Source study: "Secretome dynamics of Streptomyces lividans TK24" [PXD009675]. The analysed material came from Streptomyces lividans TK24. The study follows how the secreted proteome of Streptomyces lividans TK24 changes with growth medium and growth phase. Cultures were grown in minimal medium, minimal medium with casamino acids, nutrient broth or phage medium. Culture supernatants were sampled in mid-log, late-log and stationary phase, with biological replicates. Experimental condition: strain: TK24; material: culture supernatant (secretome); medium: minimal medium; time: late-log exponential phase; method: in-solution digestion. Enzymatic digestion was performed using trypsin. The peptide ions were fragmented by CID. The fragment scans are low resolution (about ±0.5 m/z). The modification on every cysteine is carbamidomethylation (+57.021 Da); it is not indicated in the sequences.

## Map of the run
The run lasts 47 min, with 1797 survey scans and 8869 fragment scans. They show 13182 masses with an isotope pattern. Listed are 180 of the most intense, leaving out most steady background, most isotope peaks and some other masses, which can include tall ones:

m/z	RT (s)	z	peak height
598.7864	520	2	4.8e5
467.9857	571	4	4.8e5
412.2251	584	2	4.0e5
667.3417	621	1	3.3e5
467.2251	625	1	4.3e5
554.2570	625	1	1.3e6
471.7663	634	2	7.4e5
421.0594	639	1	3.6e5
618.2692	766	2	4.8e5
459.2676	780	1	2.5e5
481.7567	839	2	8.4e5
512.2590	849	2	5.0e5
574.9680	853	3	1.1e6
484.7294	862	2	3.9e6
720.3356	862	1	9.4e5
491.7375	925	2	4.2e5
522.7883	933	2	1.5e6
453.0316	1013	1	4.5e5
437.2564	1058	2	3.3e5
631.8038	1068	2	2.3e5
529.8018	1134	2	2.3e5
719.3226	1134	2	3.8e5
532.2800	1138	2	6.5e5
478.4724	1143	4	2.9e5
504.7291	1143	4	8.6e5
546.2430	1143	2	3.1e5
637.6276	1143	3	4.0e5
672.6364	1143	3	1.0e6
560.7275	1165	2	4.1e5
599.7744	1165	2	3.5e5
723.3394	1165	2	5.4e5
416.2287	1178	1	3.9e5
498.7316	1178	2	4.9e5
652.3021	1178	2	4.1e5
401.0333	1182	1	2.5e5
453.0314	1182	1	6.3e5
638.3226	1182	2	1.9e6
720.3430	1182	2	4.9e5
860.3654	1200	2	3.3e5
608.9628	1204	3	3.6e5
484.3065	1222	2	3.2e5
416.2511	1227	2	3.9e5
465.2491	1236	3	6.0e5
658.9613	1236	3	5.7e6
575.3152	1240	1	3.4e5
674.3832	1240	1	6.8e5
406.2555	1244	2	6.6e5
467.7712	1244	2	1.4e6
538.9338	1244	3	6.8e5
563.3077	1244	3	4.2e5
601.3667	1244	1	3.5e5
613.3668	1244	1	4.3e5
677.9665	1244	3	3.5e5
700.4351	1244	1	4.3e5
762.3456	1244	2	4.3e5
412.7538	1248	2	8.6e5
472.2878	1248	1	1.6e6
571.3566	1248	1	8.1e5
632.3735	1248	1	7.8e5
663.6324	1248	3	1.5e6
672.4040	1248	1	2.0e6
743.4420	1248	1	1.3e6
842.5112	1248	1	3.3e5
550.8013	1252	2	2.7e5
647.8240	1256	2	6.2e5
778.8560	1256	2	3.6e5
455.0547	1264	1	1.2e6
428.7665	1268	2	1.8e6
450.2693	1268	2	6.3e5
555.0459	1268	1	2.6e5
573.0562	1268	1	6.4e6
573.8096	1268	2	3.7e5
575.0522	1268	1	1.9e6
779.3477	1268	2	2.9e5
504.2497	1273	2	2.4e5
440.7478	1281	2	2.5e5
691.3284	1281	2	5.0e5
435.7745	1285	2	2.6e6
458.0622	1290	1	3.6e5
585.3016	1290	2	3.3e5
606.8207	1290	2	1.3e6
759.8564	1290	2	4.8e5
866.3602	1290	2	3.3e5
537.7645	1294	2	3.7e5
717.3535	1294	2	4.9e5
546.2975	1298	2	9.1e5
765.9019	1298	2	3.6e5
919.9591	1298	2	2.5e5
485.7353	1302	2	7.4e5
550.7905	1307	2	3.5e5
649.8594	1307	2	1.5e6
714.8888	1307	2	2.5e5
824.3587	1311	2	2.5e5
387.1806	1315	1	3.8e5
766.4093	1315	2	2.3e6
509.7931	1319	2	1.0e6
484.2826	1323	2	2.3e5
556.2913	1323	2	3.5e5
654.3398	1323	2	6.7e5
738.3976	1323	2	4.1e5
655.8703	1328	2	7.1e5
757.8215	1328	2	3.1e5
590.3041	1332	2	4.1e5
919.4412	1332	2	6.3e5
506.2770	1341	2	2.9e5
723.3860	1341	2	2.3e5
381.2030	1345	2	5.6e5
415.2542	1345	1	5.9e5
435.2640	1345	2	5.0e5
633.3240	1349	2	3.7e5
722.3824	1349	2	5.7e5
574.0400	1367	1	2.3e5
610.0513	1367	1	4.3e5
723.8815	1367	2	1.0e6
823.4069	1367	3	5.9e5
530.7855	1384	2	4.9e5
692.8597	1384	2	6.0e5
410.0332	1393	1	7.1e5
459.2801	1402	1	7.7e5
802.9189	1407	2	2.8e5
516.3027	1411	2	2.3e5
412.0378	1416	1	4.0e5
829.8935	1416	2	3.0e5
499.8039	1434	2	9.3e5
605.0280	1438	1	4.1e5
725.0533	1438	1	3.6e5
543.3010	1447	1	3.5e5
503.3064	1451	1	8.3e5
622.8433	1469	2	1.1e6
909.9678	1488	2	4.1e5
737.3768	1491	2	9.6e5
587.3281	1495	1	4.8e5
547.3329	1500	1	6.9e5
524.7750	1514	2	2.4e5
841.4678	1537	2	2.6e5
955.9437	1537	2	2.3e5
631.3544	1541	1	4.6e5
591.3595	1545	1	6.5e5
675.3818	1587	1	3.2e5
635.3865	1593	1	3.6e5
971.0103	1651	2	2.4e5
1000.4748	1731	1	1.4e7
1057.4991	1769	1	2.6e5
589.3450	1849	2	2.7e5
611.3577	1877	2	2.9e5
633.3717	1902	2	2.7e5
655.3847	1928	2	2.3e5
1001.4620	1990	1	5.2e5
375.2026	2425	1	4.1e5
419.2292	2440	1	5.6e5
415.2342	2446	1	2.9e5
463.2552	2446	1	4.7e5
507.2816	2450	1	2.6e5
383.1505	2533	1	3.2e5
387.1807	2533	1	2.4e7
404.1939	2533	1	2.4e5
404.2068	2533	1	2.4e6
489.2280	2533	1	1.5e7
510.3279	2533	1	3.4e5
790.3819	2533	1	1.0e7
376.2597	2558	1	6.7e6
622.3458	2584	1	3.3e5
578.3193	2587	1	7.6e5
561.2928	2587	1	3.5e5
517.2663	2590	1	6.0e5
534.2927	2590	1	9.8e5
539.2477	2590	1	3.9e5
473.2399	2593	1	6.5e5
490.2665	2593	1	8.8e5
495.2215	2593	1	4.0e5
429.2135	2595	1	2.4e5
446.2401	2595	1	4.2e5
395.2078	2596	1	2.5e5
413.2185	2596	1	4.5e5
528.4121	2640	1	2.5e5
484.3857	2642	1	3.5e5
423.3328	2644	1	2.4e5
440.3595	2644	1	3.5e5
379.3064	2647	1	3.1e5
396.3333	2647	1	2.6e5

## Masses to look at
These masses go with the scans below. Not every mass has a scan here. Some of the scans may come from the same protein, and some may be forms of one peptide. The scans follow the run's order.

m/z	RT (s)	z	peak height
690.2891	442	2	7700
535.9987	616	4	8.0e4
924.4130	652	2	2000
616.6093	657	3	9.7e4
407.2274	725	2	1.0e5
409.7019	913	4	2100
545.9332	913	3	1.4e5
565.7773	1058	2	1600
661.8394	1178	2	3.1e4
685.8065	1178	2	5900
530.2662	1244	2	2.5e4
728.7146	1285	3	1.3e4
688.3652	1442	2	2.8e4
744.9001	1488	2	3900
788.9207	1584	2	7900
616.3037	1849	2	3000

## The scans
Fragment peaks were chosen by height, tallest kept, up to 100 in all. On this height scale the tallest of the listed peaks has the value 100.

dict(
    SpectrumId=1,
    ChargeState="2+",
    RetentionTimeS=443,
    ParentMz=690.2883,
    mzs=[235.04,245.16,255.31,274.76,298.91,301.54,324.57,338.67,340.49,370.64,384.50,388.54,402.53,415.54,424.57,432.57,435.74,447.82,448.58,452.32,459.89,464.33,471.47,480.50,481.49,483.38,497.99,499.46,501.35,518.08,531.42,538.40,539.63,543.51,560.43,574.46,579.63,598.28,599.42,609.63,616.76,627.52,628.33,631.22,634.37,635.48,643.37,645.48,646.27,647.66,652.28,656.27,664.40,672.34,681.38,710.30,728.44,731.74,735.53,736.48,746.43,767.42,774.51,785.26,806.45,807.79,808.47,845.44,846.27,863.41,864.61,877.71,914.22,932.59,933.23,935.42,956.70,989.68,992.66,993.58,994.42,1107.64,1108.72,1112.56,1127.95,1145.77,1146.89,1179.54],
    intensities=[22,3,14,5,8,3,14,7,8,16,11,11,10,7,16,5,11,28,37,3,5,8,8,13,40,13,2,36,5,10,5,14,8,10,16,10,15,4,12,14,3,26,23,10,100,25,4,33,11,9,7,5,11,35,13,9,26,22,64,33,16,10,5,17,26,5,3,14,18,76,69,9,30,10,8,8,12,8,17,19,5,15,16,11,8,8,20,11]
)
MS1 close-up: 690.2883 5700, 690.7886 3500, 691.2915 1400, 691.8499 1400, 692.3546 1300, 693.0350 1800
Sequences that fit:
#1 GGSADEGATGEGRTD (99%)
From: Secreted protein (SLIV_22195, A0ABN4E2E2)
Assignments: {"634.37": "y6", "863.41": "y9", "735.53": "y7", "448.58": "y4", "499.46": "b6-H2O", "736.48": "y7+i", "645.48": "b8", "806.45": "y8", "728.44": "b9-H2O", "635.48": "y6+i", "235.04": "y2", "992.66": "y10", "746.43": "b9", "560.43": "y5-NH3", "1107.64": "y11", "845.44": "y9-H2O", "255.31": "b4-H2O", "681.38": "precursor-H2O^2", "574.46": "b7", "932.59": "b11", "1145.77": "b13", "989.68": "b12", "432.57": "y9^2", "245.16": "a4"}

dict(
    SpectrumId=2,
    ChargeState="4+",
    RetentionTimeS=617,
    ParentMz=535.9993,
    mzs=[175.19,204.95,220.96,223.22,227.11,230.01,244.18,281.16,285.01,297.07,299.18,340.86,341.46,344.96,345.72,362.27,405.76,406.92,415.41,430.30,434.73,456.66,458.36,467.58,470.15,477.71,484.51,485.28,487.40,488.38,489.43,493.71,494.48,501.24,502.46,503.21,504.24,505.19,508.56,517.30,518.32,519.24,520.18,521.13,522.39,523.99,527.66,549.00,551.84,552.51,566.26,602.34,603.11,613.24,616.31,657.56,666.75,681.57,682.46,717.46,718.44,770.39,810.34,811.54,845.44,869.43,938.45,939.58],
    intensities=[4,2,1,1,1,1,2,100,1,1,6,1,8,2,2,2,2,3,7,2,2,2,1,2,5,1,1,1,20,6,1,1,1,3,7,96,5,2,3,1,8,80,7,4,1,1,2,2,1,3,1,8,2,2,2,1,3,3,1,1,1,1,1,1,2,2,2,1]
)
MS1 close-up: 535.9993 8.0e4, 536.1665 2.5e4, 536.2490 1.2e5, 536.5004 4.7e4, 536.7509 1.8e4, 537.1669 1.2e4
Sequences that fit:
#1 HRGGSADEGATGEGRTDPASGR (90%)
From: Secreted protein (SLIV_22195, A0ABN4E2E2)
Assignments: {"487.40": "y5", "602.34": "y6", "488.38": "y5+i", "175.19": "y1", "681.57": "b7", "682.46": "b7+i"}

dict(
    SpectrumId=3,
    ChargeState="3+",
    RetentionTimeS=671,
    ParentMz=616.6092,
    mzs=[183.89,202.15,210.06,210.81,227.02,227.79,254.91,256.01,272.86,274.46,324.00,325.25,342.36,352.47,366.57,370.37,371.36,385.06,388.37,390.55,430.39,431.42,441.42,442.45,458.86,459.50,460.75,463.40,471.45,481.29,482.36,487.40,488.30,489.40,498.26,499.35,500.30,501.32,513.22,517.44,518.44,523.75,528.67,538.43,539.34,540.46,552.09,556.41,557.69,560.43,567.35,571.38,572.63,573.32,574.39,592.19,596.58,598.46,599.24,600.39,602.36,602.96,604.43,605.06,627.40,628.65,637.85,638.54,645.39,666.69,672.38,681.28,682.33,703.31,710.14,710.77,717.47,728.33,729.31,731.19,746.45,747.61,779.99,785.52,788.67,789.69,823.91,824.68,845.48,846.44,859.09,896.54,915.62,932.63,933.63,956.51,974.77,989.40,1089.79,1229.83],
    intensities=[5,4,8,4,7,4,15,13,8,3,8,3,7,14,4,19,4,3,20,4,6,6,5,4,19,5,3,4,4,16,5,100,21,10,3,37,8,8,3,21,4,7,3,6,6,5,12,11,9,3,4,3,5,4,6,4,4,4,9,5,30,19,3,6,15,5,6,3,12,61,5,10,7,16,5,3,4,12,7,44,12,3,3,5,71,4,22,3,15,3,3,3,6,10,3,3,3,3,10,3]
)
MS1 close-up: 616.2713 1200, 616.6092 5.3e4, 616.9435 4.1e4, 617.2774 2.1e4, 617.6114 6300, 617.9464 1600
Against scan 2, the neutral mass is about 293.16 Da lighter. Recurring here: that scan's y5 and y6. Moved by the same mass: scan 2's b7 to 388.37 (b5 here).
Sequences that fit:
#1 GGSADEGATGEGRTDPASGR (99%)
From: Secreted protein (SLIV_22195, A0ABN4E2E2)
Assignments: {"487.40": "y5", "788.67": "y16^2", "666.69": "y14^2", "731.19": "y15^2", "499.35": "b6-H2O", "602.36": "y6", "823.91": "y17^2", "517.44": "b6", "488.30": "y5+i", "388.37": "b5", "458.86": "y9^2", "370.37": "b5-H2O", "703.31": "y7", "627.40": "b8-H2O", "352.47": "y7^2", "645.39": "b8", "552.09": "y11^2", "746.45": "b9", "728.33": "b9-H2O", "556.41": "b7-H2O", "681.28": "b15^2", "932.63": "b11", "500.30": "b6-H2O+i", "729.31": "b9-H2O+i", "574.39": "b7", "371.36": "b5-H2O+i", "202.15": "b3", "518.44": "b6+i", "747.61": "b9+i", "989.40": "b12", "933.63": "b11+i"}

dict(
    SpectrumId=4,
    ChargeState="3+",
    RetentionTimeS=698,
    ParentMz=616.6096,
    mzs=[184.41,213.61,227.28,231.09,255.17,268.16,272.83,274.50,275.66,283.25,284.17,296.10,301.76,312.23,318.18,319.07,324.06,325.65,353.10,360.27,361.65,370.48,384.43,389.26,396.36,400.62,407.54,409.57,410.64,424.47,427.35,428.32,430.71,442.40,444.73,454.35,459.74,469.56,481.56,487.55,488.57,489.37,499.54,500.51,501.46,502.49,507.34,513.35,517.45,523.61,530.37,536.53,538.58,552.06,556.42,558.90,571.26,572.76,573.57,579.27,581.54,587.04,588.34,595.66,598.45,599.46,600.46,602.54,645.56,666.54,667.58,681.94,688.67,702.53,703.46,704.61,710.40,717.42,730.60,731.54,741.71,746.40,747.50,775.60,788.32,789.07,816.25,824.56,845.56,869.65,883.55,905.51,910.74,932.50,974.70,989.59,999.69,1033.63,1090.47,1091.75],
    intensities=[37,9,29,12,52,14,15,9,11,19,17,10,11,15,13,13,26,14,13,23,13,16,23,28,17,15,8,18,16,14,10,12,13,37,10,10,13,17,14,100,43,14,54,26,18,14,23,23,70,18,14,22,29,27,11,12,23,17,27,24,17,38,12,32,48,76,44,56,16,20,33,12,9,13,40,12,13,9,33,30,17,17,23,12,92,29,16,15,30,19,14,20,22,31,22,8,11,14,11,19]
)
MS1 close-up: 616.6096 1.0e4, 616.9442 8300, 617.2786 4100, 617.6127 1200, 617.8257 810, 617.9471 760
The same precursor as scan 3 and at about the same time. The peaks in common include that scan's b11, b12, y5, y6, y7, y11^2, y14^2 and y16^2.
Sequences that fit:
#1 GGSADEGATGEGRTDPASGR (99%)
From: Secreted protein (SLIV_22195, A0ABN4E2E2)
Assignments: {"487.55": "y5", "788.32": "y16^2", "517.45": "b6", "602.54": "y6", "488.57": "y5+i", "703.46": "y7", "932.50": "b11", "552.06": "y11^2", "573.57": "b13^2", "666.54": "y14^2", "523.61": "y10^2", "746.40": "b9", "645.56": "b8", "704.61": "y7+i", "556.42": "b7-H2O", "989.59": "b12"}

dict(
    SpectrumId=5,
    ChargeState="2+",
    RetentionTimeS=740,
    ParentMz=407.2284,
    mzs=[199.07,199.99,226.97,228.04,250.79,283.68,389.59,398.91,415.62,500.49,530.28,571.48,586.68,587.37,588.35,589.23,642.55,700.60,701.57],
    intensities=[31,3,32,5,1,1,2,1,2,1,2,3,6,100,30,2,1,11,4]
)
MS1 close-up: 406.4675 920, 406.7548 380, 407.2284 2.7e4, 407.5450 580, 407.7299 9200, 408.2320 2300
Sequences that fit: not identified

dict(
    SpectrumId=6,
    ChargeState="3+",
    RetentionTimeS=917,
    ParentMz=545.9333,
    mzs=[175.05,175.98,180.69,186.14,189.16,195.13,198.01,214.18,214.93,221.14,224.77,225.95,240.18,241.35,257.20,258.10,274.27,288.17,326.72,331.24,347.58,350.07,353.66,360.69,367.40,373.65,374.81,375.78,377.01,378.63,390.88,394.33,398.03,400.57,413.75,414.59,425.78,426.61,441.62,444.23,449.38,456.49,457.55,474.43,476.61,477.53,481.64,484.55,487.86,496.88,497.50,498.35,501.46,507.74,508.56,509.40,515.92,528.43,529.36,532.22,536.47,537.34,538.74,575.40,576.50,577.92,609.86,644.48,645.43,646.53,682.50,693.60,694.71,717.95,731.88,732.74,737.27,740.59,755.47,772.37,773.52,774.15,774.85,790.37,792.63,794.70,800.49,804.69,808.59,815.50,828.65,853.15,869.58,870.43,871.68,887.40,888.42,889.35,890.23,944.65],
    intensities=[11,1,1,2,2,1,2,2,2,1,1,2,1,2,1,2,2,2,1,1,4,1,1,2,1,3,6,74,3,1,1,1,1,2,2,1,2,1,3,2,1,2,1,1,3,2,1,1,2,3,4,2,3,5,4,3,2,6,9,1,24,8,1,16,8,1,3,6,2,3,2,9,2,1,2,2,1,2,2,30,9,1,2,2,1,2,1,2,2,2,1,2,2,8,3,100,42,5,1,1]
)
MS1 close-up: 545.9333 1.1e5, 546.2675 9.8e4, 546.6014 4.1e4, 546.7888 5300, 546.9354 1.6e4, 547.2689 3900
Sequences that fit:
#1 DGGEREAGDGRYVVR (99%)
From: Secreted protein (SLIV_22195, A0ABN4E2E2)
Assignments: {"887.40": "b9", "888.42": "b9+i", "772.37": "b8", "536.47": "y4", "175.05": "y1", "773.52": "b8+i", "537.34": "y4+i", "644.48": "b6", "496.88": "y9^2", "274.27": "y2", "444.23": "b9^2", "645.43": "b6+i"}

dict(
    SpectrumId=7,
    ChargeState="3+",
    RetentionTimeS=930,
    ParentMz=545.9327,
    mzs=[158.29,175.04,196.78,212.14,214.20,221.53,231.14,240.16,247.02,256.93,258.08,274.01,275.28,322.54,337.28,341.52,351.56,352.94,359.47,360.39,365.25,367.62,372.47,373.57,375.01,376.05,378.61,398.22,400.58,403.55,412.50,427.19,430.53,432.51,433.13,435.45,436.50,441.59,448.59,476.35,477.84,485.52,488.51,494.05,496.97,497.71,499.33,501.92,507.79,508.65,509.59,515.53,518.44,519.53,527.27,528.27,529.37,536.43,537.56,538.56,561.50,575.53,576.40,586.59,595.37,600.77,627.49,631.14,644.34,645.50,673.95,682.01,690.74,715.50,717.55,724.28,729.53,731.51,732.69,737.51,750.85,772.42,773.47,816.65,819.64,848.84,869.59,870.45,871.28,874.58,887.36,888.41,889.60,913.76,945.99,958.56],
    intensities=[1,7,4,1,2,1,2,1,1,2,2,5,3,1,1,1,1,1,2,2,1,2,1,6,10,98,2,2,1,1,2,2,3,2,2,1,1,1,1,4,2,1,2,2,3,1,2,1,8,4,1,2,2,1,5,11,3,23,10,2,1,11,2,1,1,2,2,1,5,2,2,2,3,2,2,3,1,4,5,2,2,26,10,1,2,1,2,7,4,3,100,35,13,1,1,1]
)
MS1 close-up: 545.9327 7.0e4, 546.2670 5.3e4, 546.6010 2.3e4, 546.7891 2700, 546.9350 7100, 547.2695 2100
The same precursor as scan 6 and at about the same time. Recurring here: that scan's b6, b8, b9, y1, y4 and y9^2.
Sequences that fit:
#1 DGGEREAGDGRYVVR (99%)
From: Secreted protein (SLIV_22195, A0ABN4E2E2)
Assignments: {"887.36": "b9", "888.41": "b9+i", "772.42": "b8", "536.43": "y4", "773.47": "b8+i", "375.01": "y10^3 or y6^2", "537.56": "y4+i", "507.79": "y14^3", "175.04": "y1", "644.34": "b6", "732.69": "y13^2", "496.97": "y9^2", "645.50": "b6+i"}

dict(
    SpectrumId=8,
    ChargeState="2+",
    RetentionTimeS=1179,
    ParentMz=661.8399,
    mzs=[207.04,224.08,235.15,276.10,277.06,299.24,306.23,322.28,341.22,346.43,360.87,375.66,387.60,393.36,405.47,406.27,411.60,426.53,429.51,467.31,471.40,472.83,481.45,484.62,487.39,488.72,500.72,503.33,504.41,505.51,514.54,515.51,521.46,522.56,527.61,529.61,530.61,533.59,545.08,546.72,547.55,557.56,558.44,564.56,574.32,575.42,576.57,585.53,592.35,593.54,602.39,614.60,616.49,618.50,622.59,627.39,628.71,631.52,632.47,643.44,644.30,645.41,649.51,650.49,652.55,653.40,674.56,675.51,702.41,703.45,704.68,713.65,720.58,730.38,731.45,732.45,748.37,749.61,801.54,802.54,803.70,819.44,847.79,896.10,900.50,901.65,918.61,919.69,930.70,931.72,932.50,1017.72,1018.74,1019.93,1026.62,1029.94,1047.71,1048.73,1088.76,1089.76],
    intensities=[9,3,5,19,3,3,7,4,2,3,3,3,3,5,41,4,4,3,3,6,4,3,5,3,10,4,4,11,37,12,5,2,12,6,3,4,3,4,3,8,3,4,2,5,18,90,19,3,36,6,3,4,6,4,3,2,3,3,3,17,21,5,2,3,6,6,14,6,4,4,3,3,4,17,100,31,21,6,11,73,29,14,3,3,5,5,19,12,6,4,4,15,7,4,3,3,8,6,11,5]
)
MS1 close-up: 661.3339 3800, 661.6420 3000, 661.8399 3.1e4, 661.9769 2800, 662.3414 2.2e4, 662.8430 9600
Sequences that fit:
#1 AYASQAGVAVETR (99%)
From: Isocitrate dehydrogenase [NADP] (icd, A0ABN4DL94)
Assignments: {"731.45": "y7", "575.42": "y5", "802.54": "y8", "405.47": "y3", "504.41": "y4", "592.35": "b6", "732.45": "y7+i", "803.70": "y8+i", "748.37": "b8", "276.10": "y2", "576.57": "y5+i", "918.61": "b10", "574.32": "b6-H2O", "730.38": "b8-H2O", "1017.72": "y10", "819.44": "b9", "674.56": "y6", "919.69": "b10+i", "521.46": "b5", "505.51": "y4+i", "503.33": "b5-H2O", "801.54": "b9-H2O", "1088.76": "y11", "487.39": "y4-NH3", "207.04": "a2", "1047.71": "b11", "1018.74": "y10+i", "306.23": "b3", "930.70": "y9", "593.54": "b6+i", "1048.73": "b11+i", "675.51": "y6+i", "1089.76": "y11+i", "900.50": "b10-H2O", "235.15": "b2", "393.36": "b4", "931.72": "y9+i", "406.27": "y3+i", "649.51": "b7"}

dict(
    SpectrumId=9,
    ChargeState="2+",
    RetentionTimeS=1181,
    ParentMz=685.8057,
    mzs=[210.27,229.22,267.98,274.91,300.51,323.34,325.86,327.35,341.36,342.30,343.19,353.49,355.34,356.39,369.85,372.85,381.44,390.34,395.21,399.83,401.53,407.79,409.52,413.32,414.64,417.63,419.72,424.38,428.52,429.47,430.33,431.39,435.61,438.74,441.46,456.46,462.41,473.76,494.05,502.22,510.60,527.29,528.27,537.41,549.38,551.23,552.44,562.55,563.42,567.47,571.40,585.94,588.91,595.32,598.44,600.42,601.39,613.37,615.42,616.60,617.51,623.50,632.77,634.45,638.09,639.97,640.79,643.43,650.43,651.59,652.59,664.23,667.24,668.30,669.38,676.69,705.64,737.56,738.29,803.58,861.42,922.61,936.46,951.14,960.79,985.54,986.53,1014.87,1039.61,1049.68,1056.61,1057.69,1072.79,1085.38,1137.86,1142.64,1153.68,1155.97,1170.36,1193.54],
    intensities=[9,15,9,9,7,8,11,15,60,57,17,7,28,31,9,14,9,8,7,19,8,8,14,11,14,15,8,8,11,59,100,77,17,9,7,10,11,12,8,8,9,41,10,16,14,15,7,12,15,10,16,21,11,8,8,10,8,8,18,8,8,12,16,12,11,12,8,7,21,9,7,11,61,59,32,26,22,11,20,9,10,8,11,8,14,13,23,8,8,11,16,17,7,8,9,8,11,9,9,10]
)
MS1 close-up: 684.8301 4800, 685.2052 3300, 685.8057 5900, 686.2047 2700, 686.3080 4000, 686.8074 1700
Sequences that fit:
#1 TNVATM[+15.9949]GENDFR (35%)
From: Isocitrate dehydrogenase [NADP] (icd, A0ABN4DL94), if the peptide is right
Assignments: {"676.69": "precursor-H2O^2", "1056.61": "y9", "551.23": "y4", "985.54": "y8", "634.45": "b6", "1039.61": "y9-NH3"}

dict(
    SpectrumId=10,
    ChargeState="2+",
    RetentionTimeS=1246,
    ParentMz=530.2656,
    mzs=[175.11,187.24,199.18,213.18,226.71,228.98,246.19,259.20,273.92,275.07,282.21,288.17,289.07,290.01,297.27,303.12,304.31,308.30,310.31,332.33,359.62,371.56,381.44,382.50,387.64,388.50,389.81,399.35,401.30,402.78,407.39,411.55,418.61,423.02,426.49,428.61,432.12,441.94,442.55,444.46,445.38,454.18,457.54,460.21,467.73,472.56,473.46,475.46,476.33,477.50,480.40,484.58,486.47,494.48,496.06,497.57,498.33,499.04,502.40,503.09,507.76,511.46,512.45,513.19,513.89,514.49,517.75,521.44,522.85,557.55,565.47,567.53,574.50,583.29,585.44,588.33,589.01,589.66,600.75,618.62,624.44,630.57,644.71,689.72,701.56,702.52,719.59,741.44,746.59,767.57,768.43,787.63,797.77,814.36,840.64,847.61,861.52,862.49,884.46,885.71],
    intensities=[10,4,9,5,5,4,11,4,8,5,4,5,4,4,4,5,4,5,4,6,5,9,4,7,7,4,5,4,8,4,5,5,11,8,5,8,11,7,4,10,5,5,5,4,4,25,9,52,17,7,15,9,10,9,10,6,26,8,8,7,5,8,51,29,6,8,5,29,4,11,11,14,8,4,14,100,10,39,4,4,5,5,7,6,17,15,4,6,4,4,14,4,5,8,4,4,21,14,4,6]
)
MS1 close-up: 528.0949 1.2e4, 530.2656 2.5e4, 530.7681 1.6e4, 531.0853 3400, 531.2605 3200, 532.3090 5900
Sequences that fit:
#1 TPCLLGQDR (99%)
From: Secreted protein (SLIV_15920, A0ABM5R2E4)
Assignments: {"588.33": "y5", "475.46": "y4", "521.44": "precursor-H2O^2", "861.52": "y7", "476.33": "y4+i", "701.56": "y6", "585.44": "b5", "862.49": "y7+i", "567.53": "b5-H2O", "175.11": "y1", "199.18": "b2", "401.30": "y3-NH3", "624.44": "b6-H2O"}

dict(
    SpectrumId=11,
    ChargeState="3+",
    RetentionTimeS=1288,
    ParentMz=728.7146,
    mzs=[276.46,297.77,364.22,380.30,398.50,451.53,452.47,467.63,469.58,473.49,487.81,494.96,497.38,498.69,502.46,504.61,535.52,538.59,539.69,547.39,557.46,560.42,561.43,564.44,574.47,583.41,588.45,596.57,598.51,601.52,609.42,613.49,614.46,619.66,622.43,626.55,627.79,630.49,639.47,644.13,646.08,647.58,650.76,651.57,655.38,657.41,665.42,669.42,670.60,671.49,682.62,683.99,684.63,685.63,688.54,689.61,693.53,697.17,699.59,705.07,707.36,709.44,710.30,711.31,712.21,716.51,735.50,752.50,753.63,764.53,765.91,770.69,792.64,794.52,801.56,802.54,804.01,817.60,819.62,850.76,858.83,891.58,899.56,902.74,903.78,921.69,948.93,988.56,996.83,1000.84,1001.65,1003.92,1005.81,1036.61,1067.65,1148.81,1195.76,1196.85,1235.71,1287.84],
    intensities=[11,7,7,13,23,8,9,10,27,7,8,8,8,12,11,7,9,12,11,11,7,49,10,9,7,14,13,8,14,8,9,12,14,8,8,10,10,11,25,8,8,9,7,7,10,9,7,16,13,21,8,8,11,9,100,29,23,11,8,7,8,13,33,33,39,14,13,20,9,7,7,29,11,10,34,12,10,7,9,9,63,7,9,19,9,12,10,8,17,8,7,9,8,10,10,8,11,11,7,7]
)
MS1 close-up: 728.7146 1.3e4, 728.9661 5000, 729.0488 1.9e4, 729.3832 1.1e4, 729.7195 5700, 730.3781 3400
Sequences that fit:
#1 AGGPDASTIKPGETTIQGQVTR (99%)
From: DUF1416 domain-containing protein (SLIV_17550, A0ABM5R2R4)
Assignments: {"688.54": "y6", "858.83": "y16^2", "560.42": "y5", "801.56": "y7", "770.69": "b9", "689.61": "y6+i", "469.58": "b6", "639.47": "b8-H2O", "398.50": "b5", "752.50": "b9-H2O", "902.74": "y8", "380.30": "b5-H2O", "802.54": "y7+i", "498.69": "b11^2", "276.46": "y2", "561.43": "y5+i", "903.78": "y8+i", "657.41": "b8", "753.63": "b9-H2O+i", "1003.92": "y9", "644.13": "y12^2", "1005.81": "b21^2", "451.53": "b6-H2O", "764.53": "y14^2"}

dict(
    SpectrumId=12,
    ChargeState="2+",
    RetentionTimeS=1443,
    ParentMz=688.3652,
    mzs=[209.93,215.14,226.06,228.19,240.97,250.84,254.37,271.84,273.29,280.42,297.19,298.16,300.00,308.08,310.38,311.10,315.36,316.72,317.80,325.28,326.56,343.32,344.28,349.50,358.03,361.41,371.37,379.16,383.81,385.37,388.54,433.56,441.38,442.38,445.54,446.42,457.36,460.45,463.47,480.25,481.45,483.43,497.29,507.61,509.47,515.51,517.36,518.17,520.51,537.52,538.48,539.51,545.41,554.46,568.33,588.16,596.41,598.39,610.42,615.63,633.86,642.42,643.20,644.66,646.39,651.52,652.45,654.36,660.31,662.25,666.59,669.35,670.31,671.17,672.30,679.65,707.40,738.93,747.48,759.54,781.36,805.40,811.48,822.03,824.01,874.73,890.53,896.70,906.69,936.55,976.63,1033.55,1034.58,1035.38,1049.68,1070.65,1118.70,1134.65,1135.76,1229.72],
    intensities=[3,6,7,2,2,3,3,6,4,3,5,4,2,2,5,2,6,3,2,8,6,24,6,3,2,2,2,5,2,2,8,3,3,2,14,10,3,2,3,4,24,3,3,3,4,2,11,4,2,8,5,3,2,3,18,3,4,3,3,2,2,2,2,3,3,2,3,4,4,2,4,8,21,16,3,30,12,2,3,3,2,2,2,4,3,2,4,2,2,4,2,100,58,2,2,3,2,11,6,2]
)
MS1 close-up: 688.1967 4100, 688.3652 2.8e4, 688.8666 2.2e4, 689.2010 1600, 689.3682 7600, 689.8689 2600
Sequences that fit:
#1 AGLTPNDGLGGIYK (99%)
From: Isocitrate dehydrogenase [NADP] (icd, A0ABN4DL94)
Assignments: {"1033.55": "y10", "1034.58": "y10+i", "679.65": "precursor-H2O^2", "343.32": "b4", "707.40": "y7", "517.36": "y10^2", "1134.65": "y11", "669.35": "b7", "325.28": "b4-H2O", "1135.76": "y11+i", "480.25": "y4", "554.46": "b6", "811.48": "a9"}

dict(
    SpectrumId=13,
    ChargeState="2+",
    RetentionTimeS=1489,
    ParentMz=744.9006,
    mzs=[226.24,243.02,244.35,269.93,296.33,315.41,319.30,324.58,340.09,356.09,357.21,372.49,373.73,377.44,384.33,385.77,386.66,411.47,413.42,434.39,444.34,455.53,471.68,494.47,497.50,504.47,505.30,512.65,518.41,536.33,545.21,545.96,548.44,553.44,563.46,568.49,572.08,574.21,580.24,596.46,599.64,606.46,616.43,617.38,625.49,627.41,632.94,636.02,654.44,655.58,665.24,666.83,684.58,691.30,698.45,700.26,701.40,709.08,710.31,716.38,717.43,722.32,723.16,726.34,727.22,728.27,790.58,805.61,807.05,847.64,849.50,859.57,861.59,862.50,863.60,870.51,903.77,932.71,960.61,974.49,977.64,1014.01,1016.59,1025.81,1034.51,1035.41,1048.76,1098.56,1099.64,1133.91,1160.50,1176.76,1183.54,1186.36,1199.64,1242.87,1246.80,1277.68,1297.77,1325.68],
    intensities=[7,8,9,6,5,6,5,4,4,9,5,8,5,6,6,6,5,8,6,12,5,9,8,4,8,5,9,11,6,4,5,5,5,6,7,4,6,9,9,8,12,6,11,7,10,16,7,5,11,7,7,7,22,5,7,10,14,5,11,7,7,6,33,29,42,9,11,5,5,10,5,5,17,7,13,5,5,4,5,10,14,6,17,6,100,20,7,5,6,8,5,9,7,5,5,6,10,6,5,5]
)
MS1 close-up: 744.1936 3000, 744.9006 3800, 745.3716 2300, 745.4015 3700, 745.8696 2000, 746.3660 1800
Sequences that fit:
#1 IELVGDDGTTTVLR (90%)
From: Isocitrate dehydrogenase [NADP] (icd, A0ABN4DL94)
Assignments: {"1034.51": "y10", "1035.41": "y10+i", "1016.59": "y10-H2O", "627.41": "b6", "977.64": "y9", "512.65": "b5", "1246.80": "y12", "455.53": "b4", "960.61": "y9-NH3", "494.47": "b5-H2O"}

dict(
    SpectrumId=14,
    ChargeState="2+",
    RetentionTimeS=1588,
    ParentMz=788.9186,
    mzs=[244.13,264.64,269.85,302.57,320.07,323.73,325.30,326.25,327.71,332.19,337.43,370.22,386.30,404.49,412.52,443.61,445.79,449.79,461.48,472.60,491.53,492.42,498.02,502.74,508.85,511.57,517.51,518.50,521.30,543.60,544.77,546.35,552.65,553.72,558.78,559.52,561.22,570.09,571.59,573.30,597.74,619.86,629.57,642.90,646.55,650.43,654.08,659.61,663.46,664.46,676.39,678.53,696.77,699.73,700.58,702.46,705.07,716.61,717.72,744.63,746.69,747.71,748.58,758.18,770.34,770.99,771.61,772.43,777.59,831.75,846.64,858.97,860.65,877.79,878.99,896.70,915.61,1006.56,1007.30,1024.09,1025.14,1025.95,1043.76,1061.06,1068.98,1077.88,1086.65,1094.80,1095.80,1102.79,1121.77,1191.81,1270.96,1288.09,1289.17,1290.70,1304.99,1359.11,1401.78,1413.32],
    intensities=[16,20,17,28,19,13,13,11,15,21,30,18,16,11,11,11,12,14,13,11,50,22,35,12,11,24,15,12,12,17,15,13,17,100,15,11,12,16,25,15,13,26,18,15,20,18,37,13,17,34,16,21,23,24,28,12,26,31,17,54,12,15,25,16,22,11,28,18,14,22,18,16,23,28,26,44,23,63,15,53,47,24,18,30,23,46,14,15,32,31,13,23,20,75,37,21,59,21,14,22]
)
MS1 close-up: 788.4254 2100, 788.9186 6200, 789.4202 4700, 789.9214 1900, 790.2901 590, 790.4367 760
Sequences that fit:
#1 AFAPLAETLTASEQK (90%)
From: Isocitrate dehydrogenase [NADP] (icd, A0ABN4DL94)
Assignments: {"553.72": "b6-H2O", "1288.09": "y12", "1006.56": "y9", "491.53": "y4", "1077.88": "y10", "896.70": "b9-H2O", "1289.17": "y12+i", "877.79": "y8", "700.58": "b7", "571.59": "b6", "492.42": "y4+i", "1359.11": "y13", "646.55": "y6-NH3", "1270.96": "y12-NH3", "543.60": "a6", "663.46": "y6", "1086.65": "b11", "404.49": "y3", "472.60": "a5"}

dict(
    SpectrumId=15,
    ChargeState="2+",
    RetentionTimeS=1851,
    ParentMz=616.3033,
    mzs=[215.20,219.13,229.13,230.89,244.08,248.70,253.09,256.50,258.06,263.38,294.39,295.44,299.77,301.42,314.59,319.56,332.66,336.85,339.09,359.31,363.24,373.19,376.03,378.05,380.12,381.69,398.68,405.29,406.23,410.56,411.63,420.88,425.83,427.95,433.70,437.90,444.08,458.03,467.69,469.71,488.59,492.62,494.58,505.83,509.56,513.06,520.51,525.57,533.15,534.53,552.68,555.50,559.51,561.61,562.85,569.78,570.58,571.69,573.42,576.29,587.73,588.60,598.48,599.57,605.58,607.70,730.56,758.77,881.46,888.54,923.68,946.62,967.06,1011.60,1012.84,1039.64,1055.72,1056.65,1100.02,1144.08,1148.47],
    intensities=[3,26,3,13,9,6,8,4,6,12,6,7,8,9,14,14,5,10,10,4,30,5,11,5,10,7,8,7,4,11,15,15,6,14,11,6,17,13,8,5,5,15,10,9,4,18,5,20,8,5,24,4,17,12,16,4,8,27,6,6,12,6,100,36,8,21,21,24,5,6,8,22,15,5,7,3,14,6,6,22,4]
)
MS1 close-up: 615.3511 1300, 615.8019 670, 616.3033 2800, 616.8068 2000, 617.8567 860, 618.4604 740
Sequences that fit: no reliable match

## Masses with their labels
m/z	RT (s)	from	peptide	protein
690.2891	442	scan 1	GGSADEGATGEGRTD	Secreted protein (A0ABN4E2E2)
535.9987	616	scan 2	HRGGSADEGATGEGRTDPASGR	Secreted protein (A0ABN4E2E2)
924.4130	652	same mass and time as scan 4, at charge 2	GGSADEGATGEGRTDPASGR	Secreted protein (A0ABN4E2E2)
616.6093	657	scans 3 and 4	GGSADEGATGEGRTDPASGR	Secreted protein (A0ABN4E2E2)
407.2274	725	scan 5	no label	-
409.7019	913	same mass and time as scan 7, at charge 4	DGGEREAGDGRYVVR	Secreted protein (A0ABN4E2E2)
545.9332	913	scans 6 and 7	DGGEREAGDGRYVVR	Secreted protein (A0ABN4E2E2)
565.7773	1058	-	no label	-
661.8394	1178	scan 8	AYASQAGVAVETR	icd
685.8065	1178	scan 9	TNVATM[+15.9949]GENDFR (only a guess)	icd, if the peptide is right
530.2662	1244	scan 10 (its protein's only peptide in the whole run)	TPCLLGQDR	Secreted protein (A0ABM5R2E4) (rests on one peptide)
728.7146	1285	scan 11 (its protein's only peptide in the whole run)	AGGPDASTIKPGETTIQGQVTR	DUF1416 domain-containing protein (A0ABM5R2R4) (rests on one peptide)
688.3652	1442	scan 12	AGLTPNDGLGGIYK	icd
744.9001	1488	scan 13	IELVGDDGTTTVLR	icd
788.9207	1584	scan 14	AFAPLAETLTASEQK	icd
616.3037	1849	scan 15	no label	-

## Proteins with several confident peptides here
- Scans 1, 2, 3, 4, 6 and 7: 4 peptides of Secreted protein (SLIV_22195, A0ABN4E2E2). These scans cover residues 252-273 and 278-292 of its 343 residues.
- Scans 8, 12, 13 and 14: 4 peptides of Isocitrate dehydrogenase [NADP] (icd, A0ABN4DL94). These scans cover residues 28-40, 198-211, 289-302 and 681-695 of its 739 residues. Scan 9 may belong here too.